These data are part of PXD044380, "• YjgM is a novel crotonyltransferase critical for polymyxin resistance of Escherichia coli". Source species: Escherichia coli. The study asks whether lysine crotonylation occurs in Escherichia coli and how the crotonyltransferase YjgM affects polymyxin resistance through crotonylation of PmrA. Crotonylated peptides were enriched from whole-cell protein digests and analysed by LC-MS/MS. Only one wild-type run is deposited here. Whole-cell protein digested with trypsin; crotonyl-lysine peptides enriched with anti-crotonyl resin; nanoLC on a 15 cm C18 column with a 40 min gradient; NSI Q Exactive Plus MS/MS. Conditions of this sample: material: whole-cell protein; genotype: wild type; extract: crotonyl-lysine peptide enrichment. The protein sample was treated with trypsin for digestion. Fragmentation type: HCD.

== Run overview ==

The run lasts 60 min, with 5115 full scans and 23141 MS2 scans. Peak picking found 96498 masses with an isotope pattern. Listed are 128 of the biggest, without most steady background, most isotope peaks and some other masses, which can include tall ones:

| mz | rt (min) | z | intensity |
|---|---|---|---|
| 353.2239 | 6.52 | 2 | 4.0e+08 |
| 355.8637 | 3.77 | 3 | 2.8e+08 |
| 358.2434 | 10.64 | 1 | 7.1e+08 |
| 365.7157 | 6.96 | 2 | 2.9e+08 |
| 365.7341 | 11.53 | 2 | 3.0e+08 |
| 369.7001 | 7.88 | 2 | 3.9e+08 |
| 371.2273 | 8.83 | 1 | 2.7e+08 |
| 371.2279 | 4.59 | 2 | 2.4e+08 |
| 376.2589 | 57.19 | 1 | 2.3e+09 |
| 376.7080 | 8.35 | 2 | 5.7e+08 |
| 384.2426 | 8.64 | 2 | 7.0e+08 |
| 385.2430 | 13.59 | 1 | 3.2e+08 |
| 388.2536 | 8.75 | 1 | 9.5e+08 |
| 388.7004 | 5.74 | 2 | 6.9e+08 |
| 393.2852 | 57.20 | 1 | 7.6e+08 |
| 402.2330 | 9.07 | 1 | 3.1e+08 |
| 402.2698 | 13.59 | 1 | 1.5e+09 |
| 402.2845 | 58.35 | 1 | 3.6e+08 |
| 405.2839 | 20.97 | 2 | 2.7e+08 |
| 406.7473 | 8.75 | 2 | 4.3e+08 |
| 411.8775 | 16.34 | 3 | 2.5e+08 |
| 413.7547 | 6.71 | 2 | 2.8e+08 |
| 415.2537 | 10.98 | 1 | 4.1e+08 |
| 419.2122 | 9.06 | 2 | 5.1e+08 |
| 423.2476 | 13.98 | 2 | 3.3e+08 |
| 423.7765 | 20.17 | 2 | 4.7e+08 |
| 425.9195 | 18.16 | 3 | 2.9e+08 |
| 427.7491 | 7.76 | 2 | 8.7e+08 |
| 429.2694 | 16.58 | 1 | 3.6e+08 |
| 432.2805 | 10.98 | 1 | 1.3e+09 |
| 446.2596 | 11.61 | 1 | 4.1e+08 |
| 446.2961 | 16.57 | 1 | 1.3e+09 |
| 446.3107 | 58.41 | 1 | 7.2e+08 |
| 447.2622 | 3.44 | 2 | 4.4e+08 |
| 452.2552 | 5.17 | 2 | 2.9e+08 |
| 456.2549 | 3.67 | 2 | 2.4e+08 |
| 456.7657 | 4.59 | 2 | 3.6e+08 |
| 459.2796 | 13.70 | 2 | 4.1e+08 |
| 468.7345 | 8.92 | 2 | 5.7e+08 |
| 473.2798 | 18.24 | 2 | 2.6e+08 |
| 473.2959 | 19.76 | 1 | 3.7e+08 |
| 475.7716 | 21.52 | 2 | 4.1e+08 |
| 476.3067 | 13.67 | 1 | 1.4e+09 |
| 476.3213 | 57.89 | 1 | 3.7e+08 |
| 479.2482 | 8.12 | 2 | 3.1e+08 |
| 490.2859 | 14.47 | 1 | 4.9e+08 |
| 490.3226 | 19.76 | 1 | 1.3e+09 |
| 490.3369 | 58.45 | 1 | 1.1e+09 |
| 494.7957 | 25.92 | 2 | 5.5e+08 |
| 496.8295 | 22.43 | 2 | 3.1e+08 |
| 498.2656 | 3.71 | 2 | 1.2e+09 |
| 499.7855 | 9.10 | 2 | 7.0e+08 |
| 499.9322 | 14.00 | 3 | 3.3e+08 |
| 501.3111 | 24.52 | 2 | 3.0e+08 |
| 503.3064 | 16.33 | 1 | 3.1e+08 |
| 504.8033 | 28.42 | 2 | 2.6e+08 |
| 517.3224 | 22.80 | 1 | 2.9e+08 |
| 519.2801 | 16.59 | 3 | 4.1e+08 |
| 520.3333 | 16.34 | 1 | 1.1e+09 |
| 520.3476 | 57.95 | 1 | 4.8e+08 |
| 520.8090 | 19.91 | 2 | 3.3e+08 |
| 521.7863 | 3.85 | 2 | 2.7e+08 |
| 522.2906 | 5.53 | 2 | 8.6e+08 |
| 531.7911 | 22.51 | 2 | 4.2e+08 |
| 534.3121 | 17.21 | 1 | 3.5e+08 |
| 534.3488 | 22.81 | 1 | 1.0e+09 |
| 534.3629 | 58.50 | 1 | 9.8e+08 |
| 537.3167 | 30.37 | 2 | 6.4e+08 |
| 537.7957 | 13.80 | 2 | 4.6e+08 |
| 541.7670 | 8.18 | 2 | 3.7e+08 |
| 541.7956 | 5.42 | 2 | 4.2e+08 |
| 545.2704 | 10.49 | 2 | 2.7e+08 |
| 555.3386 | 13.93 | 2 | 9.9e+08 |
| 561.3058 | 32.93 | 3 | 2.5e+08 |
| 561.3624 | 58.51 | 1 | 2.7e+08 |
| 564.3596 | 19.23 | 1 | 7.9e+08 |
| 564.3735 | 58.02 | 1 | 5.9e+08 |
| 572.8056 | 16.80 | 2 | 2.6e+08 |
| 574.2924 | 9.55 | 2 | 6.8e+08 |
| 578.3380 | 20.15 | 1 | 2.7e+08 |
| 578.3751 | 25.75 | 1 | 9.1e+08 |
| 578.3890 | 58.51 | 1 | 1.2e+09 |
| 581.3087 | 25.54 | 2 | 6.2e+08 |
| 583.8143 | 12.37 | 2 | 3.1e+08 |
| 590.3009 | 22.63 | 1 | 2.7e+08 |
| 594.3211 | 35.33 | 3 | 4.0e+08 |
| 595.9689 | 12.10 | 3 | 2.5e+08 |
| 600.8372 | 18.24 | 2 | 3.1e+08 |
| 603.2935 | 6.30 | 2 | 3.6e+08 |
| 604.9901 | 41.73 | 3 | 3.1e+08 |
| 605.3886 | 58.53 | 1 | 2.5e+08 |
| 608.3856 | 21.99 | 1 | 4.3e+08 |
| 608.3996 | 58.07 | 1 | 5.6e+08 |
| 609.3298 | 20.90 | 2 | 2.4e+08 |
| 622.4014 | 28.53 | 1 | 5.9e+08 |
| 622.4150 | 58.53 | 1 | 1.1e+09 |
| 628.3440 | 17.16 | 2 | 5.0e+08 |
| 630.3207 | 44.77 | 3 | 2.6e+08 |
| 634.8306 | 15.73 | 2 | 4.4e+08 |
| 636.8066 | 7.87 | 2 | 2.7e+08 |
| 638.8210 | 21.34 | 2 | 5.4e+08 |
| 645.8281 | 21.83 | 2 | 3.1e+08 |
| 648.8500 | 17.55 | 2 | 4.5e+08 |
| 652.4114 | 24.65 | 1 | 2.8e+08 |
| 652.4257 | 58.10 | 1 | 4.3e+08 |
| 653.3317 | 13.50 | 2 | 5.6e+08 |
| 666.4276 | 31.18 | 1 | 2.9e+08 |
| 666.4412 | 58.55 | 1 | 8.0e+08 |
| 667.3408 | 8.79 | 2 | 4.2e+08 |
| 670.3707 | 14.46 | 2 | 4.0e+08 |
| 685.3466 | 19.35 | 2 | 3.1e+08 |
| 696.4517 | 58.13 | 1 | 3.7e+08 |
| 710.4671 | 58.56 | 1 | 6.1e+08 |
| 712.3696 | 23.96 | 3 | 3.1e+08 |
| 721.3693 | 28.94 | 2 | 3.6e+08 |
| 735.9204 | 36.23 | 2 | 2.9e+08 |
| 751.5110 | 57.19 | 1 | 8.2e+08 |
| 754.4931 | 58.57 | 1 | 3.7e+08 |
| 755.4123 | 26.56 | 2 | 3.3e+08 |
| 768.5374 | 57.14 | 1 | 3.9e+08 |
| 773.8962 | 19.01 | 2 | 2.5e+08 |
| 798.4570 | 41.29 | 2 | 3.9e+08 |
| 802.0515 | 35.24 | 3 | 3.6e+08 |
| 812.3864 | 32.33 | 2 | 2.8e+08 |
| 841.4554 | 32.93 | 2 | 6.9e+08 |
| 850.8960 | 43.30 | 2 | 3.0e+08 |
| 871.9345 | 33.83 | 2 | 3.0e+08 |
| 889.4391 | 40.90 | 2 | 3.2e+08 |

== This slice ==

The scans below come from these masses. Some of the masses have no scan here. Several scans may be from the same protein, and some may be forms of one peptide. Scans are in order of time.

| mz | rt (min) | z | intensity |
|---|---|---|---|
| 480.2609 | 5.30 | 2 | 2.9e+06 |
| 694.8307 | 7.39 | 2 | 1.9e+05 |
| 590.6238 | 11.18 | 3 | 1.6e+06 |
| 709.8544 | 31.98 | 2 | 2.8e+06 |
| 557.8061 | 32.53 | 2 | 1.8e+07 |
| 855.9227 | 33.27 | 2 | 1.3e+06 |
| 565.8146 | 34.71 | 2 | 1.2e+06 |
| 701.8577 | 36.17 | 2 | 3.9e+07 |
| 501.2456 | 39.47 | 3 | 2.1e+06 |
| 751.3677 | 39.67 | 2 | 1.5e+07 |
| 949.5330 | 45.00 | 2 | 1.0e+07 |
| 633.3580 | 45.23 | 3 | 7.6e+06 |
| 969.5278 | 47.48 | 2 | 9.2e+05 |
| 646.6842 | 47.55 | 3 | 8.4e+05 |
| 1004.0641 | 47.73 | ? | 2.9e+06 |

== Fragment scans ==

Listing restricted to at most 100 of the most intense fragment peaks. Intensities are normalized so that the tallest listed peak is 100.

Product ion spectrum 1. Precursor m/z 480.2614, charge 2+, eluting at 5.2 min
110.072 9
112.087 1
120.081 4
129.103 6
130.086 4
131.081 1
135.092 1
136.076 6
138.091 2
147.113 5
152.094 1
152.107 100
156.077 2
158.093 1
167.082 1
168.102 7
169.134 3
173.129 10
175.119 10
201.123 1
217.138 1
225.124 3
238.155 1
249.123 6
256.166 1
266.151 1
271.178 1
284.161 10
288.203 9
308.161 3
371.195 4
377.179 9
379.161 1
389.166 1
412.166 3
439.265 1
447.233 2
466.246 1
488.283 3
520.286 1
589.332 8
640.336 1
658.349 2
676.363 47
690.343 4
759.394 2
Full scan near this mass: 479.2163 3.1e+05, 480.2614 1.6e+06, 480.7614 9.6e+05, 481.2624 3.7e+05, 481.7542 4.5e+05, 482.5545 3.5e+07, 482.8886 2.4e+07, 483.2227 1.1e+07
Matched peaks: 112.087 (Imm-R-NH3), 158.093 (y1-NH3), 175.119 (y1), 256.166 (a2), 266.151 (b2-H2O), 271.178 (y2-NH3), 284.161 (b2), 288.203 (y2), 371.195 (b3), 389.166 (int STAE), 488.283 (y4), 589.332 (y5), 658.349 (y6-H2O), 676.363 (y6)
Interpretation: SK(cr)STAEIR (0.99)
Protein: Alanine--tRNA ligase (alaS, P00957)

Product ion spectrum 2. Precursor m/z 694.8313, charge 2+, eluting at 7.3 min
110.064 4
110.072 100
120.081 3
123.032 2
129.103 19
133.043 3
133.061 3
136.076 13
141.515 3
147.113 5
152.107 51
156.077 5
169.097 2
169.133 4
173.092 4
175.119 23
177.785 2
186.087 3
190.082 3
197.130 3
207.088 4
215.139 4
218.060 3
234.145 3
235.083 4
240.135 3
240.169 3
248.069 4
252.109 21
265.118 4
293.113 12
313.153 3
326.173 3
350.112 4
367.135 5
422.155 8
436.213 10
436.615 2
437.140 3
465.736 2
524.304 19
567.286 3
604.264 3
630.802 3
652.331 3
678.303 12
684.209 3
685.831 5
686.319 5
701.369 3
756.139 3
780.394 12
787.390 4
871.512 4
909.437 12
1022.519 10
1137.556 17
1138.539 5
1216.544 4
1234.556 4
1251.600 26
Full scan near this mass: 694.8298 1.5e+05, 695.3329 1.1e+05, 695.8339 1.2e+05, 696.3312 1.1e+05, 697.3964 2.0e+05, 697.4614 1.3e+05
Matched peaks: 110.072 (Imm-H), 136.076 (Imm-Y), 173.092 (int TA), 175.119 (y1), 235.083 (b2-NH3), 252.109 (b2), 265.118 (int YT), 350.112 (b3-NH3), 367.135 (b3), 567.286 (y5), 685.831 (prec-H2O++), 686.319 (prec-NH3++), 780.394 (y7), 909.437 (y8), 1022.519 (y9), 1137.556 (y10), 1234.556 (y11-NH3), 1251.600 (y11)
Interpretation: HNDLENVGYTAR (0.99)
Protein: Alanine--tRNA ligase (alaS, P00957)

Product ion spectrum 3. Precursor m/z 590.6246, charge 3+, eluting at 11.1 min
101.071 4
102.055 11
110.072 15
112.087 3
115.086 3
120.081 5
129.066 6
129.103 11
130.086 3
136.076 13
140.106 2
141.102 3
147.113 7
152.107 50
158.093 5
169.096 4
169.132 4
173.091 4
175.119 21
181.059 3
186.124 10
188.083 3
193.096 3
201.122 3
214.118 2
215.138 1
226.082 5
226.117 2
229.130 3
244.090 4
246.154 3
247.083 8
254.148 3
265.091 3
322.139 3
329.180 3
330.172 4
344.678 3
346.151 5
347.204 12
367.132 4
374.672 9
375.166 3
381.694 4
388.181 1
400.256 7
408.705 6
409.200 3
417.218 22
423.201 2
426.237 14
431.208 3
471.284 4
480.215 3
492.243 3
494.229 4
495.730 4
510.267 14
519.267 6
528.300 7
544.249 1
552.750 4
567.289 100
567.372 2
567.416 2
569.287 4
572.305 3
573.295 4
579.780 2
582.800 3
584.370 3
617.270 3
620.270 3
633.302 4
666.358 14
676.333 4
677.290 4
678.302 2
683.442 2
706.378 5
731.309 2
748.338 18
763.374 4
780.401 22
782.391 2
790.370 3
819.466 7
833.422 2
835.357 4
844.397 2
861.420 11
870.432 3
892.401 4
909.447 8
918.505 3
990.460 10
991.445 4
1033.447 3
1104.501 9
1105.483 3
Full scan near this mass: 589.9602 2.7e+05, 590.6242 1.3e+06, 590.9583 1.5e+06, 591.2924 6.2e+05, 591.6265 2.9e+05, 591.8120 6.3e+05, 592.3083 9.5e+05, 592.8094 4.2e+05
Relative to scan 2, this peptide measures about 381.20 Da heavier. The peaks in common include that scan's y1, y5, y7 and y8. Shifted by that mass: scan 2's b2 to 633.302 (b6 here), b3 to 748.338 (b7 here).
Matched peaks: 101.071 (a2), 102.055 (Imm-E), 110.072 (Imm-H), 112.087 (Imm-R-NH3), 129.066 (b2), 136.076 (Imm-Y), 158.093 (a3), 173.091 (int TA), 175.119 (y1), 186.124 (int NV-CO), 214.118 (int NV), 226.082 (int EN-H2O), 229.130 (y2-NH3), 244.090 (int EN), 246.154 (y2), 254.148 (int GK(cr)), 322.139 (int GYT), 330.172 (y3-NH3), 347.204 (y3), 374.672 (b7++), 381.694 (y7-H2O++), 431.208 (b8++), 495.730 (b9++), 510.267 (y4), 519.267 (b5), 544.249 (b10-NH3++), 552.750 (b10++), 567.289 (y5), 569.287 (y10++), 633.302 (b6), 666.358 (y6), 731.309 (b7-NH3), 748.338 (b7), 763.374 (y7-NH3), 780.401 (y7), 833.422 (a8), 844.397 (b8-NH3), 861.420 (b8), 892.401 (y8-NH3), 909.447 (y8), 990.460 (b9), 1104.501 (b10)
Interpretation: AGGK(cr)HNDLENVGYTAR (0.99)
Protein: Alanine--tRNA ligase (alaS, P00957)

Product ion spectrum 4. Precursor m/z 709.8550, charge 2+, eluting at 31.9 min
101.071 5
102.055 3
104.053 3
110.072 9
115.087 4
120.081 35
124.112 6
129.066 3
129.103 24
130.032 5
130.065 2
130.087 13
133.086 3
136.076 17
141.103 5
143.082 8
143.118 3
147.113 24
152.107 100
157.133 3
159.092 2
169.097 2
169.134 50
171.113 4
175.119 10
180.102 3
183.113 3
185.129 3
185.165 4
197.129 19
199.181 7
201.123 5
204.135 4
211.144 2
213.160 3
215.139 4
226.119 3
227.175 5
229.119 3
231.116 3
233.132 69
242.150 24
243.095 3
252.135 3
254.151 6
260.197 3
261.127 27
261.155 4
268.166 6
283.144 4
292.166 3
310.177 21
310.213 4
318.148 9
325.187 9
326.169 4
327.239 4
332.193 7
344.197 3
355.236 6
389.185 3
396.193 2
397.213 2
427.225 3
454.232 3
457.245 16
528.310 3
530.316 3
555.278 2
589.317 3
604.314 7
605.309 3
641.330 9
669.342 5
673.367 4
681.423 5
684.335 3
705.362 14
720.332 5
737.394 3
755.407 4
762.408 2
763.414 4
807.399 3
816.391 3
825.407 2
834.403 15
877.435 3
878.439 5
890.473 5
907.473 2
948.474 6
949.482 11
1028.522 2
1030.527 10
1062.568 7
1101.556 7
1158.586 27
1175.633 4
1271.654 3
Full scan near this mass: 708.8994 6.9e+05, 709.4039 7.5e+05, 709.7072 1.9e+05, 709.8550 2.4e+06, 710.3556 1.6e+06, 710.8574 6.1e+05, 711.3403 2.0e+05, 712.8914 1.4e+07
Matched peaks: 102.055 (Imm-E), 104.053 (Imm-M), 120.081 (Imm-F), 129.103 (y1-H2O), 130.087 (y1-NH3), 136.076 (Imm-Y), 147.113 (y1), 197.129 (b2-CH4SO), 233.132 (a2), 242.150 (int LGA), 254.151 (b3-CH4SO), 261.127 (b2), 292.166 (y2-H2O), 310.177 (y2), 318.148 (b3), 325.187 (b4-CH4SO), 389.185 (b4), 396.193 (int TFF), 454.232 (int GAK(cr)E), 457.245 (y3), 604.314 (y4), 705.362 (y5), 816.391 (y6-H2O), 834.403 (y6), 1030.527 (y7), 1101.556 (y8), 1158.586 (y9)
Interpretation: M(ox)LGAK(cr)ETFFYK (0.90)
Protein: Alanine--tRNA ligase (alaS, P00957)

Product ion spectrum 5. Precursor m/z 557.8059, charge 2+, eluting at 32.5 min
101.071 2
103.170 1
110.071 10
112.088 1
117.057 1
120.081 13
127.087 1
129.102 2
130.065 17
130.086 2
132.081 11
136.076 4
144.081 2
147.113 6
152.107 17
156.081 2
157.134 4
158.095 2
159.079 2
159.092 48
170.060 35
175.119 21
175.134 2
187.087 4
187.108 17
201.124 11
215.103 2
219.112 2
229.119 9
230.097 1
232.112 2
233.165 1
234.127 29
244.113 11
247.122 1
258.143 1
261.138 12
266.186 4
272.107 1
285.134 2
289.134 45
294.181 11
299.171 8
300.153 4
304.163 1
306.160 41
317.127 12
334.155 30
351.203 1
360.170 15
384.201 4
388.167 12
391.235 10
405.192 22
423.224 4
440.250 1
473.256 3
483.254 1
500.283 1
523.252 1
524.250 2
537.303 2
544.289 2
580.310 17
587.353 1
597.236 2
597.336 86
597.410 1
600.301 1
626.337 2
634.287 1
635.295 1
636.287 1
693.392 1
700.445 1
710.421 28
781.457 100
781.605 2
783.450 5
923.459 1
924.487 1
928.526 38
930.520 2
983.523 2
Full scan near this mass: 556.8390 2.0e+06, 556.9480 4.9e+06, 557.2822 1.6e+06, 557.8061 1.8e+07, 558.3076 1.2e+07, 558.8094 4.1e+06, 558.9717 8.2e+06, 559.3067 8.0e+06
Matched peaks: 112.088 (Imm-R-NH3), 120.081 (Imm-F), 158.095 (y1-NH3), 159.092 (Imm-W), 175.119 (y1), 219.112 (int FA), 266.186 (int PK(cr)-CO), 294.181 (int PK(cr)), 299.171 (y4++), 304.163 (y2), 306.160 (a2), 334.155 (b2), 391.235 (y6++), 405.192 (b3), 423.224 (int PK(cr)E), 483.254 (y3-NH3), 500.283 (y3), 580.310 (y4-NH3), 597.336 (y4), 693.392 (y5-NH3), 710.421 (y5), 781.457 (y6), 923.459 (b7-NH3), 928.526 (y7)
Interpretation: WFALPK(cr)ER (0.99)
Protein: Alanine--tRNA ligase (alaS, P00957)

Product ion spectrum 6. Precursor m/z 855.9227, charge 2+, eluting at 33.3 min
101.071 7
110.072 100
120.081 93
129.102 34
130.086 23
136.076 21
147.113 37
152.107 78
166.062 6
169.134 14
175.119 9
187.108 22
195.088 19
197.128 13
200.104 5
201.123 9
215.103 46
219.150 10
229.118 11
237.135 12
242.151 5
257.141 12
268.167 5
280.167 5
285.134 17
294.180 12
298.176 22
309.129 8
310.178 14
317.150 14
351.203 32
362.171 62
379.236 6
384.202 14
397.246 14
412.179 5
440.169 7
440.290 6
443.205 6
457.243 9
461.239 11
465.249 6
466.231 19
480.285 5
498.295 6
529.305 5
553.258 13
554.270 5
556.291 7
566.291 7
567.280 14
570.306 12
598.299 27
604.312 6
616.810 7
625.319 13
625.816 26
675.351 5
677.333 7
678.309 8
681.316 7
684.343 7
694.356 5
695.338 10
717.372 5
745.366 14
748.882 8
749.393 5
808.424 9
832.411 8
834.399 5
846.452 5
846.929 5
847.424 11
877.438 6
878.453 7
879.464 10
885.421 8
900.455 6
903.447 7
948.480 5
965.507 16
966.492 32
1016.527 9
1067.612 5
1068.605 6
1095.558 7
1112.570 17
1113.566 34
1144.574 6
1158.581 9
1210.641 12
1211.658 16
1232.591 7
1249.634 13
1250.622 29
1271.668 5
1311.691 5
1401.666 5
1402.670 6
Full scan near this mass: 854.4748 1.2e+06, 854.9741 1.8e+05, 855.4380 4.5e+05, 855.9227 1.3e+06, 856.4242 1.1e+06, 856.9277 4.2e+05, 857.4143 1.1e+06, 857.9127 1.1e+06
Relative to scan 4, this peptide measures about 292.14 Da heavier. Shared peaks include that scan's y1, y2, y3, y4, y6 and y9. Moved by the same mass: that scan's b2 to 553.258 (b5 here), b4 to 681.316 (b7 here).
Matched peaks: 110.072 (Imm-H), 120.081 (Imm-F), 129.102 (y1-H2O), 130.086 (y1-NH3), 136.076 (Imm-Y), 147.113 (y1), 195.088 (b2), 242.151 (int LGA), 309.129 (b3), 310.178 (y2), 412.179 (a4), 440.169 (b4), 457.243 (y3), 553.258 (b5), 554.270 (b10++), 604.312 (y4), 681.316 (b7), 834.399 (y6), 846.929 (prec-H2O++), 877.438 (b8), 1158.581 (y9), 1271.668 (y10), 1401.666 (b12), 1402.670 (b12 isotope)
Interpretation: HGNMLGAK(cr)ETFFYK (0.99)
Protein: Alanine--tRNA ligase (alaS, P00957)
Likely also present: DVFVHFSAIQTNGFK (2+, m/z 855.43): 215.103 (b2), 294.180 (y2), 351.203 (y3), 362.171 (b3), 461.239 (b4), 465.249 (y4), 566.291 (y5), 598.299 (b5), 694.356 (y6), 745.366 (b6), 965.507 (y9), 1016.527 (b9), 1112.570 (y10), 1144.574 (b10), 1249.634 (y11)

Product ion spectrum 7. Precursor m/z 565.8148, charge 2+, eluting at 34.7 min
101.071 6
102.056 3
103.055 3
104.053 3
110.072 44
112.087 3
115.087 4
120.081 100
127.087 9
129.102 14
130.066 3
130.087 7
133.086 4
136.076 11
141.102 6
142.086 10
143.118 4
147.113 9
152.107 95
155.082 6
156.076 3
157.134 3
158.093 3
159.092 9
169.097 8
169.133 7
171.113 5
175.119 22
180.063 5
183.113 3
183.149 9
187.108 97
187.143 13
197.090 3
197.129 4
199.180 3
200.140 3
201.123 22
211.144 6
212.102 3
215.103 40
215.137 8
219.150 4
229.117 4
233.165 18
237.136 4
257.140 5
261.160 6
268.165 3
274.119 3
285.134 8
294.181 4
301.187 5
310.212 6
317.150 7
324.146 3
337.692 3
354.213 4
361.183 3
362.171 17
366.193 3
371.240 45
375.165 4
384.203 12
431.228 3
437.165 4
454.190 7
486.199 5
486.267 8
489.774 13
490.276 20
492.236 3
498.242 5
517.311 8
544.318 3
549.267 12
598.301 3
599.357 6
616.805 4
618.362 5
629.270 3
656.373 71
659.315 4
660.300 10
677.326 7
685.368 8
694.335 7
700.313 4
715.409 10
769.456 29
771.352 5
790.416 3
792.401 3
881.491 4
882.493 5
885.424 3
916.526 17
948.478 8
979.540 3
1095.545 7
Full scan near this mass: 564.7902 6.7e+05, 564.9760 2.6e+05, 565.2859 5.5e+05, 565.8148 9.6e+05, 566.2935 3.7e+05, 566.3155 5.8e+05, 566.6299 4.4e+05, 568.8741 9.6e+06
Matched peaks: 112.087 (Imm-R-NH3), 120.081 (Imm-F), 143.118 (int LG-CO), 158.093 (y1-NH3), 171.113 (int LG), 175.119 (y1), 187.108 (a2), 197.090 (b2-H2O), 201.123 (int LD-CO), 215.103 (b2), 229.117 (int LD), 233.165 (int FL-CO), 261.160 (int FL), 354.213 (y2-NH3), 362.171 (b3), 371.240 (y2), 486.267 (y3), 599.357 (y4), 656.373 (y5), 769.456 (y6), 916.526 (y7)
Interpretation: DVFLGLDK(cr)R (0.99)
Protein: Alanine--tRNA ligase (alaS, P00957)

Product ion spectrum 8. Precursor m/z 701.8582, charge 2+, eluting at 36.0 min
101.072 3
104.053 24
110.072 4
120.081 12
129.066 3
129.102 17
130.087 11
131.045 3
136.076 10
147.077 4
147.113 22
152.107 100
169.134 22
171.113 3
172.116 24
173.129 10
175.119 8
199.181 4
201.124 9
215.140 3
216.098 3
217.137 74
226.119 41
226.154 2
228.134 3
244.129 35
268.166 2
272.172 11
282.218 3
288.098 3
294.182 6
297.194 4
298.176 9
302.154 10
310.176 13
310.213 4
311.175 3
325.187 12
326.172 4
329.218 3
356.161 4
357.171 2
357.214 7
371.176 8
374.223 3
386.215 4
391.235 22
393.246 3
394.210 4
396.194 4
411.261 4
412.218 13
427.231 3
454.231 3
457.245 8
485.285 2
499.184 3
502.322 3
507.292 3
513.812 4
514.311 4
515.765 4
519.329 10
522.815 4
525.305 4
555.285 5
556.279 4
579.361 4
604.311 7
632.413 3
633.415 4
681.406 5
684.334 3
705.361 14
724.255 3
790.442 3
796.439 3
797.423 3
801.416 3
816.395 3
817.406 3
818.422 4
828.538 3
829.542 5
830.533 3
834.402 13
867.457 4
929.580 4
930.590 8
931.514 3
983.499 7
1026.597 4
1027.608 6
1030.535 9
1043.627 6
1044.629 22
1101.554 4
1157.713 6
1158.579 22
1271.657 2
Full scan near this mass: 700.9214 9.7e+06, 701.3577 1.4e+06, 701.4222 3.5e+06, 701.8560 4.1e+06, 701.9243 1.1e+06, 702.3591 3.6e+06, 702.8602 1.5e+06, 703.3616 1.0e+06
Against scan 4, this peptide measures about 15.99 Da lighter. The peaks in common include scan 4's y2, y3, y4, y5, y6, y7, y8 and y9. Moved by the same mass: that scan's b3 to 302.154.
Matched peaks: 104.053 (Imm-M), 120.081 (Imm-F), 129.102 (y1-H2O), 130.087 (y1-NH3), 136.076 (Imm-Y), 147.113 (y1), 217.137 (a2), 302.154 (b3), 310.176 (y2), 325.187 (int GAK(cr)), 396.194 (int TFF), 454.231 (int GAK(cr)E), 457.245 (y3), 515.765 (y7++), 604.311 (y4), 705.361 (y5), 816.395 (y6-H2O), 834.402 (y6), 1030.535 (y7), 1101.554 (y8), 1158.579 (y9), 1271.657 (y10)
Interpretation: MLGAK(cr)ETFFYK (0.90)
Protein: Alanine--tRNA ligase (alaS, P00957)

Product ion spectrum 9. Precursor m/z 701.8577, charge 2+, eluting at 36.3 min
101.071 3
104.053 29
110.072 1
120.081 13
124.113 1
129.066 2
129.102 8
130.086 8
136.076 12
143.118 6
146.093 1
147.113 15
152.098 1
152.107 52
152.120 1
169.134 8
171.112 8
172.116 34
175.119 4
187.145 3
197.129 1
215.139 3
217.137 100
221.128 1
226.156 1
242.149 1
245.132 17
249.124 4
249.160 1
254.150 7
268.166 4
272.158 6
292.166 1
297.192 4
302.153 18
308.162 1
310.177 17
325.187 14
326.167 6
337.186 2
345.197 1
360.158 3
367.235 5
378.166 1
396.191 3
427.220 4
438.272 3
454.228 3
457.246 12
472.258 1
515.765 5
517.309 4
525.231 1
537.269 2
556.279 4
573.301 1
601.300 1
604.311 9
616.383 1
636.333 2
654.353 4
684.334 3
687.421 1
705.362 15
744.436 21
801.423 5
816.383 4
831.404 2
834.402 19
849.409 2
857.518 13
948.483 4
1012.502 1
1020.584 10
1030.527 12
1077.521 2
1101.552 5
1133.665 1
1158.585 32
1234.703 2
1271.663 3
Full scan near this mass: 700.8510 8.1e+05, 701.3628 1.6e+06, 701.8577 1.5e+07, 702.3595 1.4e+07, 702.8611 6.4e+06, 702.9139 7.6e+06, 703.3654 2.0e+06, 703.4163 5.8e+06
Same precursor as scan 8 and at about the same time. Shared peaks include that scan's y4, y5, y6, y7, y7++, y8, y9 and y10.
Matched peaks: 101.071 (int GA-CO), 104.053 (Imm-M), 120.081 (Imm-F), 129.066 (int GA), 129.102 (y1-H2O), 130.086 (y1-NH3), 136.076 (Imm-Y), 143.118 (int LG-CO), 147.113 (y1), 171.112 (int LG), 217.137 (a2), 221.128 (int TF-CO), 242.149 (int LGA), 245.132 (b2), 249.124 (int TF), 268.166 (int AK(cr)), 292.166 (y2-H2O), 302.153 (b3), 310.177 (y2), 325.187 (int GAK(cr)), 360.158 (int ETF-H2O), 378.166 (int ETF), 396.191 (int TFF), 427.220 (int K(cr)ET), 438.272 (int LGAK(cr)), 454.228 (int GAK(cr)E), 457.246 (y3), 515.765 (y7++), 525.231 (int ETFF), 604.311 (y4), 636.333 (y10++), 705.362 (y5), 816.383 (y6-H2O), 834.402 (y6), 1012.502 (y7-H2O), 1030.527 (y7), 1101.552 (y8), 1158.585 (y9), 1271.663 (y10)
Interpretation: MLGAK(cr)ETFFYK (0.90)
Protein: Alanine--tRNA ligase (alaS, P00957)

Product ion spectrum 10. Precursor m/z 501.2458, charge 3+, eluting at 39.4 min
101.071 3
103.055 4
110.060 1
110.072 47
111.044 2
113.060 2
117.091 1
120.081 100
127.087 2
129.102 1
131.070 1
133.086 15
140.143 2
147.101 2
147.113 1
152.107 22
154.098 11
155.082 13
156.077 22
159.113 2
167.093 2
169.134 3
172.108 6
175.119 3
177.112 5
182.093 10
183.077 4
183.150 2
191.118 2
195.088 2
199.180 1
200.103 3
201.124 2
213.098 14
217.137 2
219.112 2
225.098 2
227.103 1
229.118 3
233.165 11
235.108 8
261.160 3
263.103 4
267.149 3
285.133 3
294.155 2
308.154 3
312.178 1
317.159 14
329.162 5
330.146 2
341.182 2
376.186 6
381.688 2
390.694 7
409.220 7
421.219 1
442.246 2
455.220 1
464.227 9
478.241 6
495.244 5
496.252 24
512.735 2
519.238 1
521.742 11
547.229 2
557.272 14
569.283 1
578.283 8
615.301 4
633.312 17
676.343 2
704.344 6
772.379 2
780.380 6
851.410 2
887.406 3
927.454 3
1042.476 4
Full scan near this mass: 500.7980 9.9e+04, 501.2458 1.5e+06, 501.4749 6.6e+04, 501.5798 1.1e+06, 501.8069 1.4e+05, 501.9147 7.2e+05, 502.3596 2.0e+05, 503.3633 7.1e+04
Matched peaks: 101.071 (a1), 110.072 (Imm-H), 120.081 (Imm-F), 156.077 (y1), 172.108 (a2), 182.093 (b2-H2O), 183.077 (b2-NH3), 191.118 (int AF-CO), 195.088 (y2-H2O), 200.103 (b2), 201.124 (int LD-CO), 213.098 (y2), 219.112 (int AF), 225.098 (int HS), 229.118 (int LD), 233.165 (int FL-CO), 235.108 (int DF-CO), 261.160 (int FL), 263.103 (int DF), 285.133 (int FH), 308.154 (y5-H2O++), 317.159 (y5++), 329.162 (b3-H2O), 330.146 (b3-NH3), 341.182 (int SK(cr)G), 376.186 (int FLD), 381.688 (y6-H2O++), 390.694 (y6++), 409.220 (y3), 421.219 (int HSK(cr)), 442.246 (b4-H2O), 455.220 (y7-H2O++), 464.227 (y7++), 478.241 (y4-H2O), 495.244 (prec-H2O+++), 496.252 (y4), 512.735 (y8-H2O++), 519.238 (int FFHS), 521.742 (y8++), 547.229 (int DFFH), 557.272 (b5-H2O), 569.283 (y9-H2O++), 578.283 (y9++), 615.301 (y5-H2O), 633.312 (y5), 704.344 (b6-H2O), 780.380 (y6), 851.410 (b7-H2O), 927.454 (y7), 1042.476 (y8)
Interpretation: QAFLDFFHSK(cr)GH (0.90)
Protein: Alanine--tRNA ligase (alaS, P00957)

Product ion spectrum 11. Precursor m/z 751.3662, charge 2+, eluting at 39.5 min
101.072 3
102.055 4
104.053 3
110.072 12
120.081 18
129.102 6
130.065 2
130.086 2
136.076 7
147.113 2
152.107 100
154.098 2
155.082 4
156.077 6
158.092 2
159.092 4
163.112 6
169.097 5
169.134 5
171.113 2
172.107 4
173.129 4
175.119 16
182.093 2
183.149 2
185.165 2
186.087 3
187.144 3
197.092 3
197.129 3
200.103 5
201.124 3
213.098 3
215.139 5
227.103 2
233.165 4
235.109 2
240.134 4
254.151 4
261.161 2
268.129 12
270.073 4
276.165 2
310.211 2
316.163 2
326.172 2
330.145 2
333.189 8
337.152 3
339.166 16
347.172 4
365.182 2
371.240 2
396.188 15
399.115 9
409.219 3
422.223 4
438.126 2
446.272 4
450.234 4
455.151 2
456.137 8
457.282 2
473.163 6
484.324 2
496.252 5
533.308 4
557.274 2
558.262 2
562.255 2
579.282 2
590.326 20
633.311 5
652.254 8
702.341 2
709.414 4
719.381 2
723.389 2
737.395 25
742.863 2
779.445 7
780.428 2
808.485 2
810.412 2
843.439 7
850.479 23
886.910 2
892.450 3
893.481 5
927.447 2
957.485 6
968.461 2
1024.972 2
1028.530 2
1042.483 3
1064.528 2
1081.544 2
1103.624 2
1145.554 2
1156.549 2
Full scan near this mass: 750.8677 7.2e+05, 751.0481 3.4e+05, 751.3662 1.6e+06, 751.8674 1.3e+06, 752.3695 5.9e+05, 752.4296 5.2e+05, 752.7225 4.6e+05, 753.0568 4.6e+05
Matched peaks: 101.072 (a1), 110.072 (Imm-H), 120.081 (Imm-F), 156.077 (y1), 172.107 (a2), 182.093 (b2-H2O), 200.103 (b2), 213.098 (y2), 330.145 (b3-NH3), 347.172 (b3), 409.219 (y3), 496.252 (y4), 557.274 (b5-H2O), 558.262 (b5-NH3), 633.311 (y5), 927.447 (y7), 1042.483 (y8)
Interpretation: QAFLDFFHSK(cr)GH (0.40)
Protein: Alanine--tRNA ligase (alaS, P00957), if the peptide is right

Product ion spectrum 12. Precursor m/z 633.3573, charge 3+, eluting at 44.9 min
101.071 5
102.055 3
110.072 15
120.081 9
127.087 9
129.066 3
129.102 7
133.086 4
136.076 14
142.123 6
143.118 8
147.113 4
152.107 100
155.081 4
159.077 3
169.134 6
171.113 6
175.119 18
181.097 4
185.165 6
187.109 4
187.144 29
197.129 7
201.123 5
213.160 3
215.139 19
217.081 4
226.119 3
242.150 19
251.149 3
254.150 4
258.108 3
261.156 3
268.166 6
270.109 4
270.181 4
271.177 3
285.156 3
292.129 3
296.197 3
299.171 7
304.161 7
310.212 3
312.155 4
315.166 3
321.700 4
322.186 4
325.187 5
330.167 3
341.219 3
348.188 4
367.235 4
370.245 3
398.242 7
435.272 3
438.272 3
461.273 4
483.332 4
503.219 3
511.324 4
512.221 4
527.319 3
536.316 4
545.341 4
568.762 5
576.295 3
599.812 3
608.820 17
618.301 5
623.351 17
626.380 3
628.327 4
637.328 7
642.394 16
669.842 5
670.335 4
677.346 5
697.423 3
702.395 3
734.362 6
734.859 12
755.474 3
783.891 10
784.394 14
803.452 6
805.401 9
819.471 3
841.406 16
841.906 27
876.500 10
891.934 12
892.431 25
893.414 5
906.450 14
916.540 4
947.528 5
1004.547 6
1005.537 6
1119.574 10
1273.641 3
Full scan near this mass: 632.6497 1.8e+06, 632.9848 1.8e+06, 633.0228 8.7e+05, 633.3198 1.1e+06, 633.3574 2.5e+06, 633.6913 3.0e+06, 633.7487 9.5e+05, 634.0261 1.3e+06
Matched peaks: 101.071 (Imm-Q), 129.102 (y1-H2O), 147.113 (y1), 187.144 (a2), 197.129 (b2-H2O), 215.139 (b2), 261.156 (y2), 310.212 (b3-H2O), 330.167 (y6-H2O++), 348.188 (y3), 438.272 (b4-H2O), 461.273 (y4), 527.319 (b5), 576.295 (y5), 626.380 (b6), 628.327 (y12-NH3++), 677.346 (y6), 697.423 (b7), 805.401 (y8), 819.471 (b16++), 906.450 (y9), 1005.537 (y10)
Interpretation: TLIQAVAK(cr)VTGATDLSNK (0.99)
Protein: Alanine--tRNA ligase (alaS, P00957)

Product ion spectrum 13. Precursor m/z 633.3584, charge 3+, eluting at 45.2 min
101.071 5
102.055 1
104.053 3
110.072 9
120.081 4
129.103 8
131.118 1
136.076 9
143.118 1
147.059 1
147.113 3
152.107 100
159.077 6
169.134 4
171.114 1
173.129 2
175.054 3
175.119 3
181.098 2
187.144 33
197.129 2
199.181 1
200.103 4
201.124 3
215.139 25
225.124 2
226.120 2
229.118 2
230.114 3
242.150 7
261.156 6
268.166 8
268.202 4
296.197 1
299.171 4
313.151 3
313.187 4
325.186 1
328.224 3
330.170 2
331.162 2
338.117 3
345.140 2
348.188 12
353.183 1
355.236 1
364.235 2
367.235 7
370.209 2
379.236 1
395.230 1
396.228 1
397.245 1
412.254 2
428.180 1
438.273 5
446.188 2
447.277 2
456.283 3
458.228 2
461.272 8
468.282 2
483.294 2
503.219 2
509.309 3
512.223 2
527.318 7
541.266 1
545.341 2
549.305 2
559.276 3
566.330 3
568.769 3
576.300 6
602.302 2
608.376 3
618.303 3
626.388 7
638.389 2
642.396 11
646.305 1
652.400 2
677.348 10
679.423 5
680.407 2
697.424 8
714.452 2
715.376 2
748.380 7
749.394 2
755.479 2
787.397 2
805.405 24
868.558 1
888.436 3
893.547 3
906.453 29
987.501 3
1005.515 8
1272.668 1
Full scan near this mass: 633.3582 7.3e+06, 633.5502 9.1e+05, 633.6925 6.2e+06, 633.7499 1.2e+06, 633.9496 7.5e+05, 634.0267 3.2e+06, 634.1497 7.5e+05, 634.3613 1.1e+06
The same precursor as scan 12 and at about the same time. The peaks in common include scan 12's y2, y3, y4, y5, y6, y8, y9 and y10.
Matched peaks: 101.071 (Imm-Q), 129.103 (y1-H2O), 143.118 (int AV-CO), 147.113 (y1), 159.077 (int TG), 171.114 (int AV), 173.129 (int VT-CO), 187.144 (a2), 197.129 (b2-H2O), 200.103 (int QA), 201.124 (int VT), 215.139 (b2), 229.118 (int DL), 230.114 (int TGA), 242.150 (int IQ), 261.156 (y2), 268.166 (int AK(cr)), 268.202 (int K(cr)V-CO), 296.197 (int K(cr)V), 299.171 (int QAV), 313.187 (int IQA), 328.224 (b3), 330.170 (y6-H2O++), 331.162 (y3-NH3), 345.140 (int GATD), 348.188 (y3), 355.236 (int LIQ), 367.235 (int VAK(cr)), 370.209 (int QAVA), 379.236 (int K(cr)VT-H2O), 397.245 (int K(cr)VT), 412.254 (int IQAV), 438.273 (b4-H2O), 447.277 (b8++), 456.283 (b4), 461.272 (y4), 468.282 (int AK(cr)VT), 509.309 (b5-H2O), 527.318 (b5), 559.276 (y5-NH3), 576.300 (y5), 608.376 (b6-H2O), 626.388 (b6), 677.348 (y6), 697.424 (b7), 748.380 (y7), 787.397 (y8-H2O), 805.405 (y8), 888.436 (y9-H2O), 893.547 (b8), 906.453 (y9), 1005.515 (y10)
Interpretation: TLIQAVAK(cr)VTGATDLSNK (0.99)
Protein: Alanine--tRNA ligase (alaS, P00957)

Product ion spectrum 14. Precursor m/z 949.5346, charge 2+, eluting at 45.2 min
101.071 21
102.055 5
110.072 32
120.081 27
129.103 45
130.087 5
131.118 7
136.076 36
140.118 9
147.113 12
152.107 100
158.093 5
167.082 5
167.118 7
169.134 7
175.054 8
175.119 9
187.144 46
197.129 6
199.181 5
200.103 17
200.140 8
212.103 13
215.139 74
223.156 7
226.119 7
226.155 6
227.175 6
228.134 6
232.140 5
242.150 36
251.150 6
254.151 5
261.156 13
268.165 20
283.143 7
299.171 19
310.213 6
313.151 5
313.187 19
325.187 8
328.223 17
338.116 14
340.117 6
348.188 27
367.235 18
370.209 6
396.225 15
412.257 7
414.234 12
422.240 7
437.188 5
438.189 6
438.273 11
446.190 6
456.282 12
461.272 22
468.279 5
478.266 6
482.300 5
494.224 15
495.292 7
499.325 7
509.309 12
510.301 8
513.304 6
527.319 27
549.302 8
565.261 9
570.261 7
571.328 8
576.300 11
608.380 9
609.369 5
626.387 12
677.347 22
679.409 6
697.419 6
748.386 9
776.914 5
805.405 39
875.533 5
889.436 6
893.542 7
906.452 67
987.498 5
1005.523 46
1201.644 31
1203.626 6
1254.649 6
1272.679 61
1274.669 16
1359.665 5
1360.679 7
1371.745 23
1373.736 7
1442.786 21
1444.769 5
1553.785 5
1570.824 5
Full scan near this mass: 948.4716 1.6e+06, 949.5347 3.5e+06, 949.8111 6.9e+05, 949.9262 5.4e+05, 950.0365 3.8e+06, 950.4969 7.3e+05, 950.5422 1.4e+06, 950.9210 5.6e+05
Same neutral mass as scan 13, in a different charge state and at about the same time. Shared peaks include that scan's y3, y4, y5, y6, y7, y8, y9 and y10.
Matched peaks: 101.071 (Imm-Q), 129.103 (y1-H2O), 130.087 (y1-NH3), 147.113 (y1), 187.144 (a2), 197.129 (b2-H2O), 199.181 (int LI-CO), 200.103 (int QA), 215.139 (b2), 227.175 (int LI), 242.150 (int IQ), 261.156 (y2), 268.165 (int AK(cr)), 299.171 (int QAV), 310.213 (b3-H2O), 313.187 (int IQA), 328.223 (b3), 348.188 (y3), 367.235 (int VAK(cr)), 370.209 (int QAVA), 412.257 (int IQAV), 438.273 (b4-H2O), 456.282 (b4), 461.272 (y4), 468.279 (int AK(cr)VT), 499.325 (a5), 509.309 (b5-H2O), 527.319 (b5), 576.300 (y5), 608.380 (b6-H2O), 626.387 (b6), 677.347 (y6), 679.409 (b7-H2O), 697.419 (b7), 748.386 (y7), 776.914 (y15-H2O++), 805.405 (y8), 875.533 (b8-H2O), 893.542 (b8), 906.452 (y9), 1005.523 (y10), 1201.644 (y11), 1272.679 (y12), 1371.745 (y13), 1442.786 (y14)
Interpretation: TLIQAVAK(cr)VTGATDLSNK (0.99)
Protein: Alanine--tRNA ligase (alaS, P00957)

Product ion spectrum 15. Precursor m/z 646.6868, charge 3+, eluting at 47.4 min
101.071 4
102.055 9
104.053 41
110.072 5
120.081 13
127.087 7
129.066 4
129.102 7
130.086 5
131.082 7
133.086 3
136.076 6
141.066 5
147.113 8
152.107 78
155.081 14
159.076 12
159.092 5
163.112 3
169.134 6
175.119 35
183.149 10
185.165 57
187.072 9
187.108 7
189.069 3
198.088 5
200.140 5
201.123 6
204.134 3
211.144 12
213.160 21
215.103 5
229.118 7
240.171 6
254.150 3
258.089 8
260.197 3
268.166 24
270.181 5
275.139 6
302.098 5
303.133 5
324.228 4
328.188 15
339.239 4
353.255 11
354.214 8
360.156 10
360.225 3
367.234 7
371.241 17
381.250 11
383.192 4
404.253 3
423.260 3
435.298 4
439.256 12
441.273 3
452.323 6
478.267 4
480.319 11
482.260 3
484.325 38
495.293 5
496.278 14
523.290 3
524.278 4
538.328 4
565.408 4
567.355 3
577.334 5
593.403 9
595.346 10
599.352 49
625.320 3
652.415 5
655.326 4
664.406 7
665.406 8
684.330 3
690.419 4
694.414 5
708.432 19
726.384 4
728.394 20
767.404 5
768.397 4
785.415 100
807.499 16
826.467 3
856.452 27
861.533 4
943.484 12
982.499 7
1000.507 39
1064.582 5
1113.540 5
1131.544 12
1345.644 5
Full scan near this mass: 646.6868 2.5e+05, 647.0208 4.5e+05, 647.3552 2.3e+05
Matched peaks: 101.071 (int AG-CO), 102.055 (Imm-E), 104.053 (Imm-M), 127.087 (int GP-CO), 129.066 (int AG), 131.082 (int SA-CO), 141.066 (int SA-H2O), 155.081 (int GP), 159.076 (int SA), 175.119 (y1), 183.149 (int PL-CO), 185.165 (a2), 187.072 (int GE), 187.108 (int DV-CO), 189.069 (int MG), 201.123 (int ID-CO), 211.144 (int PL), 213.160 (b2), 215.103 (int DV), 229.118 (int ID), 254.150 (int VGP), 268.166 (int GPL), 270.181 (b3), 302.098 (int GED), 324.228 (int PLI), 328.188 (int IDV), 339.239 (a4), 354.214 (y2-NH3), 367.234 (b4), 371.241 (y2), 381.250 (int GPLI), 439.256 (int PLID), 441.273 (int LIDV), 452.323 (a5), 480.319 (b5), 484.325 (y3), 565.408 (a6), 593.403 (b6), 599.352 (y4), 690.419 (b7-H2O), 708.432 (b7), 728.394 (y5), 767.404 (y6-H2O), 785.415 (y6), 807.499 (b8), 856.452 (y7), 943.484 (y8), 982.499 (y9-H2O), 1000.507 (y9), 1064.582 (b11-H2O), 1113.540 (y10-H2O), 1131.544 (y10), 1345.644 (y12)
Interpretation: LVGPLIDVMGSAGEDLK(cr)R (0.99)
Protein: Alanine--tRNA ligase (alaS, P00957)

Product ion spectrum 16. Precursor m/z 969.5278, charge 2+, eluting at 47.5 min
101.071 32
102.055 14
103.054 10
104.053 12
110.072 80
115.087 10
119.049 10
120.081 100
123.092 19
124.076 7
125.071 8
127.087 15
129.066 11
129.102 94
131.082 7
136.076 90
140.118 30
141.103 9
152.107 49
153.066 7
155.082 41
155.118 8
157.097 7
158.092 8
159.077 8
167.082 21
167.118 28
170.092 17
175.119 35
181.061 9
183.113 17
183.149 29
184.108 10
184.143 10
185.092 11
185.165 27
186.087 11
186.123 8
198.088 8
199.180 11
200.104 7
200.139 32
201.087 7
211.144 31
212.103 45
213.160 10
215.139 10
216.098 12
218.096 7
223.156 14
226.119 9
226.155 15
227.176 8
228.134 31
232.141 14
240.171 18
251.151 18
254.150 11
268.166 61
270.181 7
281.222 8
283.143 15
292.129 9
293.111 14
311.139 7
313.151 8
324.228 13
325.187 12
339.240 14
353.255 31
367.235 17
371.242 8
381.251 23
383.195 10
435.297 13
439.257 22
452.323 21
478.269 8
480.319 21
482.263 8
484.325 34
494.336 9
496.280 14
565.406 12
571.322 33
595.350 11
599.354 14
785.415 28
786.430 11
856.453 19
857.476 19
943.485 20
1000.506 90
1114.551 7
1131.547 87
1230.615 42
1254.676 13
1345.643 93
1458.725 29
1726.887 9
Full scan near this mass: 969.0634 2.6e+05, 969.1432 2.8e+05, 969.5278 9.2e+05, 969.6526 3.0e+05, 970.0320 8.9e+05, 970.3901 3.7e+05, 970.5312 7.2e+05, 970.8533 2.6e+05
Same neutral mass as scan 15, in a different charge state and at about the same time. Shared peaks include that scan's y3, y4, y6, y7, y8, y9, y10 and y12.
Matched peaks: 102.055 (Imm-E), 104.053 (Imm-M), 158.092 (y1-NH3), 175.119 (y1), 185.165 (a2), 198.088 (int GSA-H2O), 213.160 (b2), 216.098 (int GSA), 254.150 (int VGP), 268.166 (int GPL), 270.181 (b3), 324.228 (int PLI), 339.240 (a4), 367.235 (b4), 371.242 (y2), 381.251 (int GPLI), 439.257 (int PLID), 452.323 (a5), 480.319 (b5), 484.325 (y3), 599.354 (y4), 785.415 (y6), 856.453 (y7), 943.485 (y8), 1000.506 (y9), 1131.547 (y10), 1230.615 (y11), 1345.643 (y12), 1458.725 (y13)
Interpretation: LVGPLIDVMGSAGEDLK(cr)R (0.90)
Protein: Alanine--tRNA ligase (alaS, P00957)

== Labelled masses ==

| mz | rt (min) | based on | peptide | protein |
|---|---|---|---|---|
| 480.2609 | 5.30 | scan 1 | SK(cr)STAEIR | alaS |
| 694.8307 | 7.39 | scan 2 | HNDLENVGYTAR | alaS |
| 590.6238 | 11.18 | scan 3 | AGGK(cr)HNDLENVGYTAR | alaS |
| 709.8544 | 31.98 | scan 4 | M(ox)LGAK(cr)ETFFYK | alaS |
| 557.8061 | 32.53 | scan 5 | WFALPK(cr)ER | alaS |
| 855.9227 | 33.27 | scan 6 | HGNMLGAK(cr)ETFFYK | alaS |
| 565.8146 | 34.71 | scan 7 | DVFLGLDK(cr)R | alaS |
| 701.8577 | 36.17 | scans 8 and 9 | MLGAK(cr)ETFFYK | alaS |
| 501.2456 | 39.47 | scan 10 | QAFLDFFHSK(cr)GH | alaS |
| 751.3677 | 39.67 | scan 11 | QAFLDFFHSK(cr)GH (only a guess) | alaS, if the peptide is right |
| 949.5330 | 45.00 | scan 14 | TLIQAVAK(cr)VTGATDLSNK | alaS |
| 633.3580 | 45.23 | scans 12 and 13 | TLIQAVAK(cr)VTGATDLSNK | alaS |
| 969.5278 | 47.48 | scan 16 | LVGPLIDVMGSAGEDLK(cr)R | alaS |
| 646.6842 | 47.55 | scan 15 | LVGPLIDVMGSAGEDLK(cr)R | alaS |
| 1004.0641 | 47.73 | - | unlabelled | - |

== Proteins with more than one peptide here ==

- Scans 1, 2, 3, 4, 5, 6, 7, 8, 9, 10, 12, 13, 14, 15 and 16: 10 peptides of Alanine--tRNA ligase (alaS, P00957). These scans cover residues 2-21, 49-57, 71-86, 120-127, 262-279 and 320-351 of its 876 residues. Scan 11 may belong here too.